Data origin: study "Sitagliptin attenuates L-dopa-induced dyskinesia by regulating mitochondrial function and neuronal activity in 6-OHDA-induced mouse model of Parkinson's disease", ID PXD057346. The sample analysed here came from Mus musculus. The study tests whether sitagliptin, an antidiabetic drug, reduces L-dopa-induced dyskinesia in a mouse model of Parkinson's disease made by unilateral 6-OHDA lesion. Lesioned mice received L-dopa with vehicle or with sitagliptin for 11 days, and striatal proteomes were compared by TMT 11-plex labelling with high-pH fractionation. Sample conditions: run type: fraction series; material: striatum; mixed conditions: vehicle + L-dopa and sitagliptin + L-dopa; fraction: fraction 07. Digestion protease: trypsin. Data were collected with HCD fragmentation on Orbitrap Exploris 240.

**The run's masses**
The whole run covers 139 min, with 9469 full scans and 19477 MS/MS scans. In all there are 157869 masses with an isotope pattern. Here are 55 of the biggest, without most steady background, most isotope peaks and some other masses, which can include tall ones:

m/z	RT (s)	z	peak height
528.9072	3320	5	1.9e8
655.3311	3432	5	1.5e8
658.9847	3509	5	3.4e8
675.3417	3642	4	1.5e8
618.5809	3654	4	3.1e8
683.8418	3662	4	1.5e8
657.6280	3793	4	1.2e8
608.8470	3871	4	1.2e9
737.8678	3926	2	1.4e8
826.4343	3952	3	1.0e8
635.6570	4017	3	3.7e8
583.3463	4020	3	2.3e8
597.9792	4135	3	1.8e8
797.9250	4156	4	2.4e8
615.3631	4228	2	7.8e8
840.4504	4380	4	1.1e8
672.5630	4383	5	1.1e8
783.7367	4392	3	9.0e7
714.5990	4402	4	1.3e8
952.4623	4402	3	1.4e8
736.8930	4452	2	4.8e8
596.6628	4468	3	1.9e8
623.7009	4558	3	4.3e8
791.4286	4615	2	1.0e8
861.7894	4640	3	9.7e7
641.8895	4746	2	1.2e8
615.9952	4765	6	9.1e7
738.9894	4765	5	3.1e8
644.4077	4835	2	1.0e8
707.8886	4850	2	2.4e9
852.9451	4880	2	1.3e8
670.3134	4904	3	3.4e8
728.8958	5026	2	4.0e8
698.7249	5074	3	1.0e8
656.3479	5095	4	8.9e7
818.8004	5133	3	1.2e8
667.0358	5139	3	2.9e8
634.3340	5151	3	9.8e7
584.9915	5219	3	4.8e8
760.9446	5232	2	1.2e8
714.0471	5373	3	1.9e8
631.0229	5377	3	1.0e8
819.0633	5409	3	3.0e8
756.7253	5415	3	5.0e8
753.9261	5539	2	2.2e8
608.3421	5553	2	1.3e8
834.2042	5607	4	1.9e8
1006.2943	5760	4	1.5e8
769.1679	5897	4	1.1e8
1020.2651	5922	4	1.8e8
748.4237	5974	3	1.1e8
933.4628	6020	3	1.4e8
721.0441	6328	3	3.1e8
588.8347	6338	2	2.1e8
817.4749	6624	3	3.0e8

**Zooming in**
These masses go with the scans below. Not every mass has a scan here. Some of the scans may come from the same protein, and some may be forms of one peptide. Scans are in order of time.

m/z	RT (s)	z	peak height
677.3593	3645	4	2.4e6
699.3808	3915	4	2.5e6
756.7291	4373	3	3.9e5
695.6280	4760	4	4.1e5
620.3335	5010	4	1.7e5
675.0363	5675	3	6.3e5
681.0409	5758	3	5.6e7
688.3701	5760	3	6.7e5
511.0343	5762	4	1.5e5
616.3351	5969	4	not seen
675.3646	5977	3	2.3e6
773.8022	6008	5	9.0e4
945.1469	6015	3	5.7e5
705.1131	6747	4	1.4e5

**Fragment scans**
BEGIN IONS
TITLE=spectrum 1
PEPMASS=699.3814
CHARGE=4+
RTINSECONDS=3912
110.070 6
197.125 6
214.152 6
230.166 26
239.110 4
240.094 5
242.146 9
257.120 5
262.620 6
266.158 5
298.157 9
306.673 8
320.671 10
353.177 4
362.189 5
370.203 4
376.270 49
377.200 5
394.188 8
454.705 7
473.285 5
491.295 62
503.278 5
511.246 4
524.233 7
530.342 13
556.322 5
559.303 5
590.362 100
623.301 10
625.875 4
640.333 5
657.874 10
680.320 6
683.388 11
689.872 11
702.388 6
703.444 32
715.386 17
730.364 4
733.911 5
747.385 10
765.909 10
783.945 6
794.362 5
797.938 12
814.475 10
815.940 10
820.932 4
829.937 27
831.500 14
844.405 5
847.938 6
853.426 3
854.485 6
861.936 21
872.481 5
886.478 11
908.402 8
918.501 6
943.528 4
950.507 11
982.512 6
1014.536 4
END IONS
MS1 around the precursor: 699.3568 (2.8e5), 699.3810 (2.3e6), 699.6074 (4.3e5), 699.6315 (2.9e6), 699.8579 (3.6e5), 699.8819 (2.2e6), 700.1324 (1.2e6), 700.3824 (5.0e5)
Interpretation: [TMT6plex]-M[Oxidation]M[Oxidation]VGNNLK[TMT6plex]DTQLQQIVDK[TMT6plex], 0.99
From: Calcineurin subunit B type 1 (Ppp3r1, Q63810)
Interpreted peaks:
QL-CO internal	214.152
whole tag	230.166
QL internal	242.146
QQ internal	257.120
QLQ internal	370.203
y1	376.270
b1	377.200
y2-H2O	473.285
y2	491.295
b2	524.233
b3-CH4SO	559.303
y3	590.362
b3	623.301
b4	680.320
b8++	689.872
K[TMT6plex]DTQ internal	702.388
y4	703.444
b5-CH4SO	730.364
b9++	747.385
b5	794.362
y5-NH3	814.475
y5	831.500
b6-CH4SO	844.405
b11-NH3++	853.426
b11++	861.936
b6	908.402
b13++	982.512

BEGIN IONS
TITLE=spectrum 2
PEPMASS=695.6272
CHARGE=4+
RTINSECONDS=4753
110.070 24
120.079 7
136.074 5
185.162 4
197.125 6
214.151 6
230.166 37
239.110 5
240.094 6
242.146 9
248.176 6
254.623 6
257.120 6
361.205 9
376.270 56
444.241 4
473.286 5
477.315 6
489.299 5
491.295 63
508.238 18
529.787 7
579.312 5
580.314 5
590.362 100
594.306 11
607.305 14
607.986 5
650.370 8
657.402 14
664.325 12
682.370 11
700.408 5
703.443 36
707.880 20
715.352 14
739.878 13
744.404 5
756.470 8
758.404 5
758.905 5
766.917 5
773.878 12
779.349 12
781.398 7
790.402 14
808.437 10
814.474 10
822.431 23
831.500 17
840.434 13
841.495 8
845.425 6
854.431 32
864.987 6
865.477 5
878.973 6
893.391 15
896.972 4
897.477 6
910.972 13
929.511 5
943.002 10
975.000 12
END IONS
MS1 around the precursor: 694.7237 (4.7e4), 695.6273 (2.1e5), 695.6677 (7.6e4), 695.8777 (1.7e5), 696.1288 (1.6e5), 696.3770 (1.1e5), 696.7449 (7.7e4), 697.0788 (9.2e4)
Against scan 1, the neutral mass is about 15.02 Da lighter. The peaks in common include scan 1's y1, y2, y3, y4 and y5. Shifted by that mass, divided by the ion's charge: that scan's b5 to 779.349, b6 to 893.391, b8++ to 682.370, b9++ to 739.878, b11++ to 854.431.
Interpretation: [TMT6plex]-MM[Oxidation]VGN[Deamidated]NLK[TMT6plex]DTQLQQIVDK[TMT6plex], 0.80; else [TMT6plex]-MM[Oxidation]VGNN[Deamidated]LK[TMT6plex]DTQLQQIVDK[TMT6plex], 0.10; else [TMT6plex]-M[Oxidation]MVGN[Deamidated]NLK[TMT6plex]DTQLQQIVDK[TMT6plex], 0.05
Positional isomers that this scan does not fully resolve.
From: Calcineurin subunit B type 1 (Ppp3r1, Q63810)
Interpreted peaks, taking the likeliest candidate:
QL-CO internal	214.151
whole tag	230.166
QL internal	242.146
QQ internal	257.120
b1	361.205
y1	376.270
b2-CH4SO	444.241
y2-H2O	473.286
y2	491.295
b2	508.238
a3	579.312
y3	590.362
b3	607.305
b4	664.325
b8++	682.370
N[Deamidated]NLK[TMT6plex] internal	700.408
y4	703.443
b5-CH4SO	715.352
b9++	739.878
b5	779.349
b10-H2O++	781.398
b10++	790.402
y5-NH3	814.474
y5	831.500
b11-H2O++	845.425
b11++	854.431
b6	893.391
b12++	910.972
b13++	975.000

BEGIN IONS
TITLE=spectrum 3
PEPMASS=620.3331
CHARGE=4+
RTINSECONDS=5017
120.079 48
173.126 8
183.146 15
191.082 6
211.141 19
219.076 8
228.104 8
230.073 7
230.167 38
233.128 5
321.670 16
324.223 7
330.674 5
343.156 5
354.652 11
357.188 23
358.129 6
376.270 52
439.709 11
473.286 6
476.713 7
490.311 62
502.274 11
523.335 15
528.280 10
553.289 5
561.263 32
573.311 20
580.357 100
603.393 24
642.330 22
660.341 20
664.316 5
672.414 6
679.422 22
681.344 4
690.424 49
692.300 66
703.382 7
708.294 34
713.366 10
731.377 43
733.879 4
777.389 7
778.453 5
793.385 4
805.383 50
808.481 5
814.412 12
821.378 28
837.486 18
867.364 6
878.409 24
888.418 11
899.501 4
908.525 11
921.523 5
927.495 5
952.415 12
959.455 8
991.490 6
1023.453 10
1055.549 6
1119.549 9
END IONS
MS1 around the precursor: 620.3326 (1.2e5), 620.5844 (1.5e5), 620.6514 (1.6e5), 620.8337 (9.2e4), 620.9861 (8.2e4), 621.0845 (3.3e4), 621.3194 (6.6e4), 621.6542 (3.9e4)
Interpretation: [TMT6plex]-AGGSASAM[Oxidation]LQPLLDNQVGFK[TMT6plex], 0.99
From: Proteasome subunit beta type-1 (Psmb1, O09061)
Interpreted peaks:
imm. F	120.079
whole tag	230.167
PLL internal	324.223
LDN internal	343.156
DNQ internal	358.129
y1	376.270
b4	502.274
y2	523.335
PLLDN internal	553.289
b5	573.311
y3	580.357
b6-H2O	642.330
b6	660.341
y4	679.422
PLLDNQ internal	681.344
a7	703.382
b7-H2O	713.366
b7	731.377
b8-CH4SO	814.412
b8	878.409
y6	921.523
b9-CH4SO	927.495
b9	991.490
b10-CH4SO	1055.549
b10	1119.549
Likely also present: [TMT6plex]-ESDM[Oxidation]IMAFSINK[TMT6plex] (3+, m/z 620.65): y2 490.311, b3 561.263, y3 603.393, y4 690.424, b4 708.294, b5 821.378, y5 837.486, y6 908.525, b6 952.415, b7 1023.453

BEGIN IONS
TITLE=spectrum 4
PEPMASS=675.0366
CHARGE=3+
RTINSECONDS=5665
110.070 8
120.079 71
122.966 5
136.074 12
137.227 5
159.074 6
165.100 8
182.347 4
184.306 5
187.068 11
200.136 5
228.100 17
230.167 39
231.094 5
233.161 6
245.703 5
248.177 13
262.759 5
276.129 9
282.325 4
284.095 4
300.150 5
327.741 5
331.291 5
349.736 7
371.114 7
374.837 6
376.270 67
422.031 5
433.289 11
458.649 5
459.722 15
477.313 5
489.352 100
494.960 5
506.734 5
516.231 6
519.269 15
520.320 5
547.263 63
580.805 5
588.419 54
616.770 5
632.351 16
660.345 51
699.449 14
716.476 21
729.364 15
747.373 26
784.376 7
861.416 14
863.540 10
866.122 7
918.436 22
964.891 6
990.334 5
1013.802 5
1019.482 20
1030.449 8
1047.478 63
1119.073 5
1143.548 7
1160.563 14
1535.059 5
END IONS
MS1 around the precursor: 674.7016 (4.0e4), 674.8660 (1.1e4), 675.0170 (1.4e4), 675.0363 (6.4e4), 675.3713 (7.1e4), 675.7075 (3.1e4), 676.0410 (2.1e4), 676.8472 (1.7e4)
Interpretation: [TMT6plex]-D[Dehydrated]GYISNGELFQVLK[TMT6plex], 0.85; else anything else, 0.15
From: Calcineurin subunit B type 1 (Ppp3r1, Q63810)
Interpreted peaks:
imm. F	120.079
imm. Y	136.074
GE-CO internal	159.074
GE internal	187.068
whole tag	230.167
FQ internal	276.129
GEL internal	300.150
y1	376.270
y2	489.352
a3	519.269
b3	547.263
y3	588.419
a4	632.351
b4	660.345
y4-NH3	699.449
y4	716.476
b5-H2O	729.364
b5	747.373
b6	861.416
y5	863.540
b7	918.436
a8	1019.482
b8-NH3	1030.449
b8	1047.478
b9	1160.563

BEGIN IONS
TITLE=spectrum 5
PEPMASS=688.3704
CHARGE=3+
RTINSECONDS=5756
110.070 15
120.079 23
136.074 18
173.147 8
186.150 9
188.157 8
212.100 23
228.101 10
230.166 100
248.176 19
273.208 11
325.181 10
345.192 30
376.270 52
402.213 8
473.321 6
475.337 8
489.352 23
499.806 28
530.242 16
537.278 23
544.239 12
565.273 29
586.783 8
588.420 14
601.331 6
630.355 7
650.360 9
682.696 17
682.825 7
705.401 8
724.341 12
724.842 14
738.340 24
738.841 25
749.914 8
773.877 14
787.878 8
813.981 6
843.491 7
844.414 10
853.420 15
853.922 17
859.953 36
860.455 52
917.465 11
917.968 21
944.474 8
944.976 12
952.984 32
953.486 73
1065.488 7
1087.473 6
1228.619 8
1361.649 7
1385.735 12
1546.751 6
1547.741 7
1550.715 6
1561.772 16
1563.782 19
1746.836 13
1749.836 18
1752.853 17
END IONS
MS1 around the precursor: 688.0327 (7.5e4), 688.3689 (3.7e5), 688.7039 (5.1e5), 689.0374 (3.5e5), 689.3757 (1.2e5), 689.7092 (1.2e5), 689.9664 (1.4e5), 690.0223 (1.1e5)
Relative to scan 4, this peptide measures about 40.00 Da heavier. Shared peaks include scan 4's y1, y2 and y3. Shifted by that mass: that scan's b8 to 1087.473.
Interpretation: [TMT6plex]-DGYISNGELFQVLK[TMT6plex] with a sodium ion in place of a proton (+21.982 Da) (unlocalised), 0.90
From: Calcineurin subunit B type 1 (Ppp3r1, Q63810)
Interpreted peaks:
imm. F	120.079
imm. Y	136.074
whole tag	230.166
b1	345.192
y1	376.270
b2	402.213
y2	489.352
a3	537.278
b3	565.273
y3	588.420
prec-NH3+++	682.696
y11++	749.914
y13++	859.953
y13++ isotope	860.455
b8	1087.473
y10	1385.735

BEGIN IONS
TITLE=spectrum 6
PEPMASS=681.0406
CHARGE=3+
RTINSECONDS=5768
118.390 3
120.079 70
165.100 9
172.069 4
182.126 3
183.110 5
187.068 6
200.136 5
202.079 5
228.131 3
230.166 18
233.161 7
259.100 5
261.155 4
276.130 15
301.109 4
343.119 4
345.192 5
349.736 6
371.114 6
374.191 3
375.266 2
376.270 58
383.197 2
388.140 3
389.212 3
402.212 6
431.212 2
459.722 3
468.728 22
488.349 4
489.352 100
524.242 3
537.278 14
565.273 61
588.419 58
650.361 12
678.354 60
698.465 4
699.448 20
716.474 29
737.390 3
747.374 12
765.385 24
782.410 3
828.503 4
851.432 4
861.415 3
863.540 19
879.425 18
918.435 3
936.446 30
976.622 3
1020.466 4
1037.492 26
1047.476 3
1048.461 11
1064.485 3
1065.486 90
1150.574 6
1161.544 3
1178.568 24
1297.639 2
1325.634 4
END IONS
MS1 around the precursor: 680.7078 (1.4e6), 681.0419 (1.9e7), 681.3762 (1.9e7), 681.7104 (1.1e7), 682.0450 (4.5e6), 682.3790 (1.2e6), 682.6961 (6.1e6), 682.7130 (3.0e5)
Compared with scan 4, this peptide measures about 18.01 Da heavier. Recurring here: that scan's y1, y2, y3, y4 and y5. Moved by the same mass: that scan's b3 to 565.273, b4 to 678.354, b5 to 765.385, b6 to 879.425, b7 to 936.446.
Interpretation: [TMT6plex]-DGYISNGELFQVLK[TMT6plex], 0.99
From: Calcineurin subunit B type 1 (Ppp3r1, Q63810)
Interpreted peaks:
imm. F	120.079
NG internal	172.069
GE internal	187.068
QV-CO internal	200.136
SN internal	202.079
QV internal	228.131
whole tag	230.166
LF-CO internal	233.161
SNG internal	259.100
LF internal	261.155
FQ internal	276.130
NGE internal	301.109
b1	345.192
y1	376.270
SNGE internal	388.140
LFQ internal	389.212
b2	402.212
y2	489.352
a3	537.278
b3	565.273
y3	588.419
a4	650.361
b4	678.354
y4-H2O	698.465
y4-NH3	699.448
y4	716.474
a5	737.390
b5-H2O	747.374
b5	765.385
a6	851.432
b6-H2O	861.415
y5	863.540
b6	879.425
b7-H2O	918.435
b7	936.446
y6	976.622
a8	1037.492
b8-H2O	1047.476
b8-NH3	1048.461
b8	1065.486
a9	1150.574
b9-NH3	1161.544
b9	1178.568
a10	1297.639
b10	1325.634

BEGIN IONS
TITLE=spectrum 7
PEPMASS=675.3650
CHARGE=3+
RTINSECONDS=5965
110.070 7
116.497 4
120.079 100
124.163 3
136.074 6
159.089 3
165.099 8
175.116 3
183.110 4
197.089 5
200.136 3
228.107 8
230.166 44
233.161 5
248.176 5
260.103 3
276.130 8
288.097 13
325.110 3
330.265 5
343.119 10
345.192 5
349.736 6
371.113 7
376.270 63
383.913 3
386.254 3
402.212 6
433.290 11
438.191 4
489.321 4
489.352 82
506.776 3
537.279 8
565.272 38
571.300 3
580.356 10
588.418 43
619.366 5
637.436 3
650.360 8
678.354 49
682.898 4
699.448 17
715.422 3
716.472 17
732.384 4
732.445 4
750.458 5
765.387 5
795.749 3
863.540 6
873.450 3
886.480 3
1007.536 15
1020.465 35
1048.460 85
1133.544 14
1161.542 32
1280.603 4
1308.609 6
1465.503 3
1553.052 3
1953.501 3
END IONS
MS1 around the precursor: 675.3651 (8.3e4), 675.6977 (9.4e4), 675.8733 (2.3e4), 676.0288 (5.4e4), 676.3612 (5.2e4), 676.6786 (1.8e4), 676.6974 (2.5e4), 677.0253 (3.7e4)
Relative to scan 6, the neutral mass is about 17.03 Da lighter. Shared peaks include scan 6's b3, b4, b5, y1, y2, y3, y4 and y5. Moved by the same mass: that scan's b8 to 1048.460, b9 to 1161.542, b10 to 1308.609.
Interpretation: [TMT6plex]-DGYISN[Ammonia-loss]GELFQVLK[TMT6plex], 0.70; else anything else, 0.30
From: Calcineurin subunit B type 1 (Ppp3r1, Q63810), if the peptide is right
Interpreted peaks:
imm. F	120.079
imm. Y	136.074
whole tag	230.166
FQ internal	276.130
b1	345.192
SN[Ammonia-loss]GE internal	371.113
y1	376.270
b2	402.212
y2	489.352
a3	537.279
b3	565.272
y3	588.418
a4	650.360
b4	678.354
y4-NH3	699.448
y4	716.472
b5	765.387
y5	863.540
a8	1020.465
b8	1048.460
a9	1133.544
b9	1161.542
b10	1308.609

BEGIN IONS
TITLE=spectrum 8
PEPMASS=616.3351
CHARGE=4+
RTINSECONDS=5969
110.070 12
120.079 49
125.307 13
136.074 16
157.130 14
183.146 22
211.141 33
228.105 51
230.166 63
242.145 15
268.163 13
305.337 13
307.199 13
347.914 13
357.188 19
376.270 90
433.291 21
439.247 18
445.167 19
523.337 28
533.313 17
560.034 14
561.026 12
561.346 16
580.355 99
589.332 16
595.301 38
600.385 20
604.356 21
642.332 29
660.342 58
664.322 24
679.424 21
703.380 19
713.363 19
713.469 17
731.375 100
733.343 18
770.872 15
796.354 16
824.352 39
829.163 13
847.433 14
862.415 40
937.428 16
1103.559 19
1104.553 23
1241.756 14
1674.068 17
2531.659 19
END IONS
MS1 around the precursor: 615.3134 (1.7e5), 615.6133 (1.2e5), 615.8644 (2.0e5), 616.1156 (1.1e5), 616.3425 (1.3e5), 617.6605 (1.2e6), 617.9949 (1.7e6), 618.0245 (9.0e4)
Relative to scan 3, the neutral mass is about 15.99 Da lighter. The peaks in common include that scan's b6, b7, y1, y2, y3 and y4. Shifted by that mass: that scan's b8 to 862.415, b10 to 1103.559.
Interpretation: [TMT6plex]-AGGSASAMLQPLLDNQVGFK[TMT6plex], 0.90
From: Proteasome subunit beta type-1 (Psmb1, O09061)
Interpreted peaks:
imm. F	120.079
whole tag	230.166
y1	376.270
PLLD internal	439.247
y2	523.337
y3	580.355
b6-H2O	642.332
b6	660.342
y4	679.424
a7	703.380
b7-H2O	713.363
b7	731.375
b8	862.415
b10	1103.559
b10 isotope	1104.553

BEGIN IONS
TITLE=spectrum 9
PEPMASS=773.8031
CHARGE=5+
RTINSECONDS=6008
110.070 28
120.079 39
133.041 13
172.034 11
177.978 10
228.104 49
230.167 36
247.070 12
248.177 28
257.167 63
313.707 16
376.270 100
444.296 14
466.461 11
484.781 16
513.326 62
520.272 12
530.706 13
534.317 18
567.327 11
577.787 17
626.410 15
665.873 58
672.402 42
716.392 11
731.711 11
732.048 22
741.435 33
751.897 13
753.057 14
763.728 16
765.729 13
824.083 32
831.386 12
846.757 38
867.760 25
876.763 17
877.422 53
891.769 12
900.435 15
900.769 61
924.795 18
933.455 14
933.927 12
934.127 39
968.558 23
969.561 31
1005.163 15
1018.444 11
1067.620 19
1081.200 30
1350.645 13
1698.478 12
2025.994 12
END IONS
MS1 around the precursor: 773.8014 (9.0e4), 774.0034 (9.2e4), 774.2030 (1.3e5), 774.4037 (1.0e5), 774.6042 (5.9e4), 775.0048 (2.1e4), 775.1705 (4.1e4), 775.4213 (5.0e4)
Interpretation: [TMT6plex]-TIIN[Deamidated]ADK[TMT6plex]DGDGRISFEEFC[Carbamidomethyl]AVVGGLDIHK[TMT6plex], 0.90
From: Calcineurin subunit B type 1 (Ppp3r1, Q63810)
Interpreted peaks:
imm. H	110.070
imm. F	120.079
imm. C(cam)	133.041
whole tag	230.167
y2++	257.167
y3++	313.707
y1	376.270
b2	444.296
y7++	484.781
y2	513.326
y8++	534.317
y3	626.410
b8++	665.873
b4	672.402
y4	741.435
b10++	751.897
b19+++	876.763
b20+++	900.435
b21+++	933.455
y7	968.558
y8	1067.620

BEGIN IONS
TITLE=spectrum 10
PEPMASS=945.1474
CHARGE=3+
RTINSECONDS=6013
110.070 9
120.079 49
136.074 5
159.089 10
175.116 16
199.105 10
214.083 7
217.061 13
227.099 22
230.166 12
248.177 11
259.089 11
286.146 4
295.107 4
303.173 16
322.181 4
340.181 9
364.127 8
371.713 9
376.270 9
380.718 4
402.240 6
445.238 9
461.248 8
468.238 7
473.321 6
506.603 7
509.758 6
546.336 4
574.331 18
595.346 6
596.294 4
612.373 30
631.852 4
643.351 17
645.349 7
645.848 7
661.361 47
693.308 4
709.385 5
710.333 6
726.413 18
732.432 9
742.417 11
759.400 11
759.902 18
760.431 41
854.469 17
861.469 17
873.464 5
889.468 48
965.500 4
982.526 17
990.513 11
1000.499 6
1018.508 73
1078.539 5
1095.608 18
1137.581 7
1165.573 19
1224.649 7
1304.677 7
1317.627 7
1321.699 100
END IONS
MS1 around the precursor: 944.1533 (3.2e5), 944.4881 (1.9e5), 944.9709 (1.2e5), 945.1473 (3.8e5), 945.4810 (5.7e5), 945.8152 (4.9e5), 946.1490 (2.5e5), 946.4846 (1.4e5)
Interpretation: [TMT6plex]-SGSLSVEEFM[Oxidation]SLPELQQNPLVQR, 0.99
From: Calcineurin subunit B type 1 (Ppp3r1, Q63810)
Interpreted peaks:
imm. F	120.079
y1	175.116
PE-CO internal	199.105
PE internal	227.099
whole tag	230.166
EE internal	259.089
y2-NH3	286.146
FM[Oxidation] internal	295.107
y2	303.173
LPE internal	340.181
y3	402.240
b3	461.248
PELQ internal	468.238
a4	546.336
b4	574.331
y5-NH3	595.346
PELQQ internal	596.294
y5	612.373
b5-H2O	643.351
b5	661.361
y6-NH3	709.385
PELQQN internal	710.333
y6	726.413
a6	732.432
b6-H2O	742.417
b6	760.431
y7	854.469
a7	861.469
b7	889.468
y8-NH3	965.500
y8	982.526
a8	990.513
b8-H2O	1000.499
b8	1018.508
y9	1095.608
a9	1137.581
b9	1165.573
y10	1224.649
y11-NH3	1304.677
y11	1321.699

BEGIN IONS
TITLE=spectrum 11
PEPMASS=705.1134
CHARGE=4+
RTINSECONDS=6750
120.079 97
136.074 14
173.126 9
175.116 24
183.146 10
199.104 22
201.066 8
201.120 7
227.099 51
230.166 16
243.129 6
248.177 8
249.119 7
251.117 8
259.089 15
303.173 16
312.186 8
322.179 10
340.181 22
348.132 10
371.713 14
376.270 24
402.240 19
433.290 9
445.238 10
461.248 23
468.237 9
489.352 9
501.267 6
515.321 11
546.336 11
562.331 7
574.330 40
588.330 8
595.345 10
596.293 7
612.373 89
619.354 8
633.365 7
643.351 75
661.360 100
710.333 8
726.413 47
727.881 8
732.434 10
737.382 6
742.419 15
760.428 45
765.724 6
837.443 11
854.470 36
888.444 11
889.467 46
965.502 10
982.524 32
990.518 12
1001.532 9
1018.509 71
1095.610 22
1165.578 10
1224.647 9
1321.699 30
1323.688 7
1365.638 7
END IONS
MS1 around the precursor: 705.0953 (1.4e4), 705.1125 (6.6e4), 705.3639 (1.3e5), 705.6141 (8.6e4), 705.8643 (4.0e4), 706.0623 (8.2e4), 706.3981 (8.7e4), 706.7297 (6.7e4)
Relative to scan 10, the neutral mass is about 16.00 Da lighter. Recurring here: that scan's y3, y5, y6, y7, y8, y9, y10 and y11.
Interpretation: [TMT6plex]-SGSLSVEEFMSLPELQQNPLVQR, 0.99
From: Calcineurin subunit B type 1 (Ppp3r1, Q63810)
Interpreted peaks:
imm. F	120.079
SL-CO internal	173.126
y1	175.116
PE-CO internal	199.104
SL internal	201.120
PE internal	227.099
whole tag	230.166
EL internal	243.129
EE internal	259.089
y2	303.173
LPE internal	340.181
y3	402.240
b3	461.248
PELQ internal	468.237
y4	515.321
a4	546.336
b4	574.330
y5-NH3	595.345
PELQQ internal	596.293
y5	612.373
a5	633.365
b5-H2O	643.351
b5	661.360
PELQQN internal	710.333
y6	726.413
a6	732.434
b6-H2O	742.419
b6	760.428
y7-NH3	837.443
y7	854.470
b7	889.467
y8-NH3	965.502
y8	982.524
a8	990.518
b8	1018.509
y9	1095.610
b9	1165.578
y10	1224.647
y11	1321.699
b11-H2O	1365.638

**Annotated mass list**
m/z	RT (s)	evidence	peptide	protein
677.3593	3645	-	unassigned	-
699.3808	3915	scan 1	[TMT6plex]-M[Oxidation]M[Oxidation]VGNNLK[TMT6plex]DTQLQQIVDK[TMT6plex]	Ppp3r1
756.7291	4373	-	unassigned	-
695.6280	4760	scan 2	[TMT6plex]-MM[Oxidation]VGN[Deamidated]NLK[TMT6plex]DTQLQQIVDK[TMT6plex] (site uncertain)	Ppp3r1
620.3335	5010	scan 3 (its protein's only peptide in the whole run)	[TMT6plex]-AGGSASAM[Oxidation]LQPLLDNQVGFK[TMT6plex]	Psmb1 (rests on one peptide)
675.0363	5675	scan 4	[TMT6plex]-D[Dehydrated]GYISNGELFQVLK[TMT6plex]	Ppp3r1
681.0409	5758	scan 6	[TMT6plex]-DGYISNGELFQVLK[TMT6plex]	Ppp3r1
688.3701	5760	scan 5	[TMT6plex]-DGYISNGELFQVLK[TMT6plex] plus a sodium ion in place of a proton (+21.982 Da), site not determined	Ppp3r1
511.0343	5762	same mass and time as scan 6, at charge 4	[TMT6plex]-DGYISNGELFQVLK[TMT6plex]	Ppp3r1
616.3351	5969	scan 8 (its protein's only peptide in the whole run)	[TMT6plex]-AGGSASAMLQPLLDNQVGFK[TMT6plex]	Psmb1 (rests on one peptide)
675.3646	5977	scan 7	[TMT6plex]-DGYISN[Ammonia-loss]GELFQVLK[TMT6plex] (uncertain)	Ppp3r1, if the peptide is right
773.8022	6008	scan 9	[TMT6plex]-TIIN[Deamidated]ADK[TMT6plex]DGDGRISFEEFC[Carbamidomethyl]AVVGGLDIHK[TMT6plex]	Ppp3r1
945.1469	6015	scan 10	[TMT6plex]-SGSLSVEEFM[Oxidation]SLPELQQNPLVQR	Ppp3r1
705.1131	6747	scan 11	[TMT6plex]-SGSLSVEEFMSLPELQQNPLVQR	Ppp3r1

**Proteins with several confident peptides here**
- Scans 1, 2, 4, 5, 6, 9, 10 and 11: 4 peptides of Calcineurin subunit B type 1 (Ppp3r1, Q63810). These scans cover residues 35-57 and 104-164 of its 170 residues. Scan 7 may belong here too.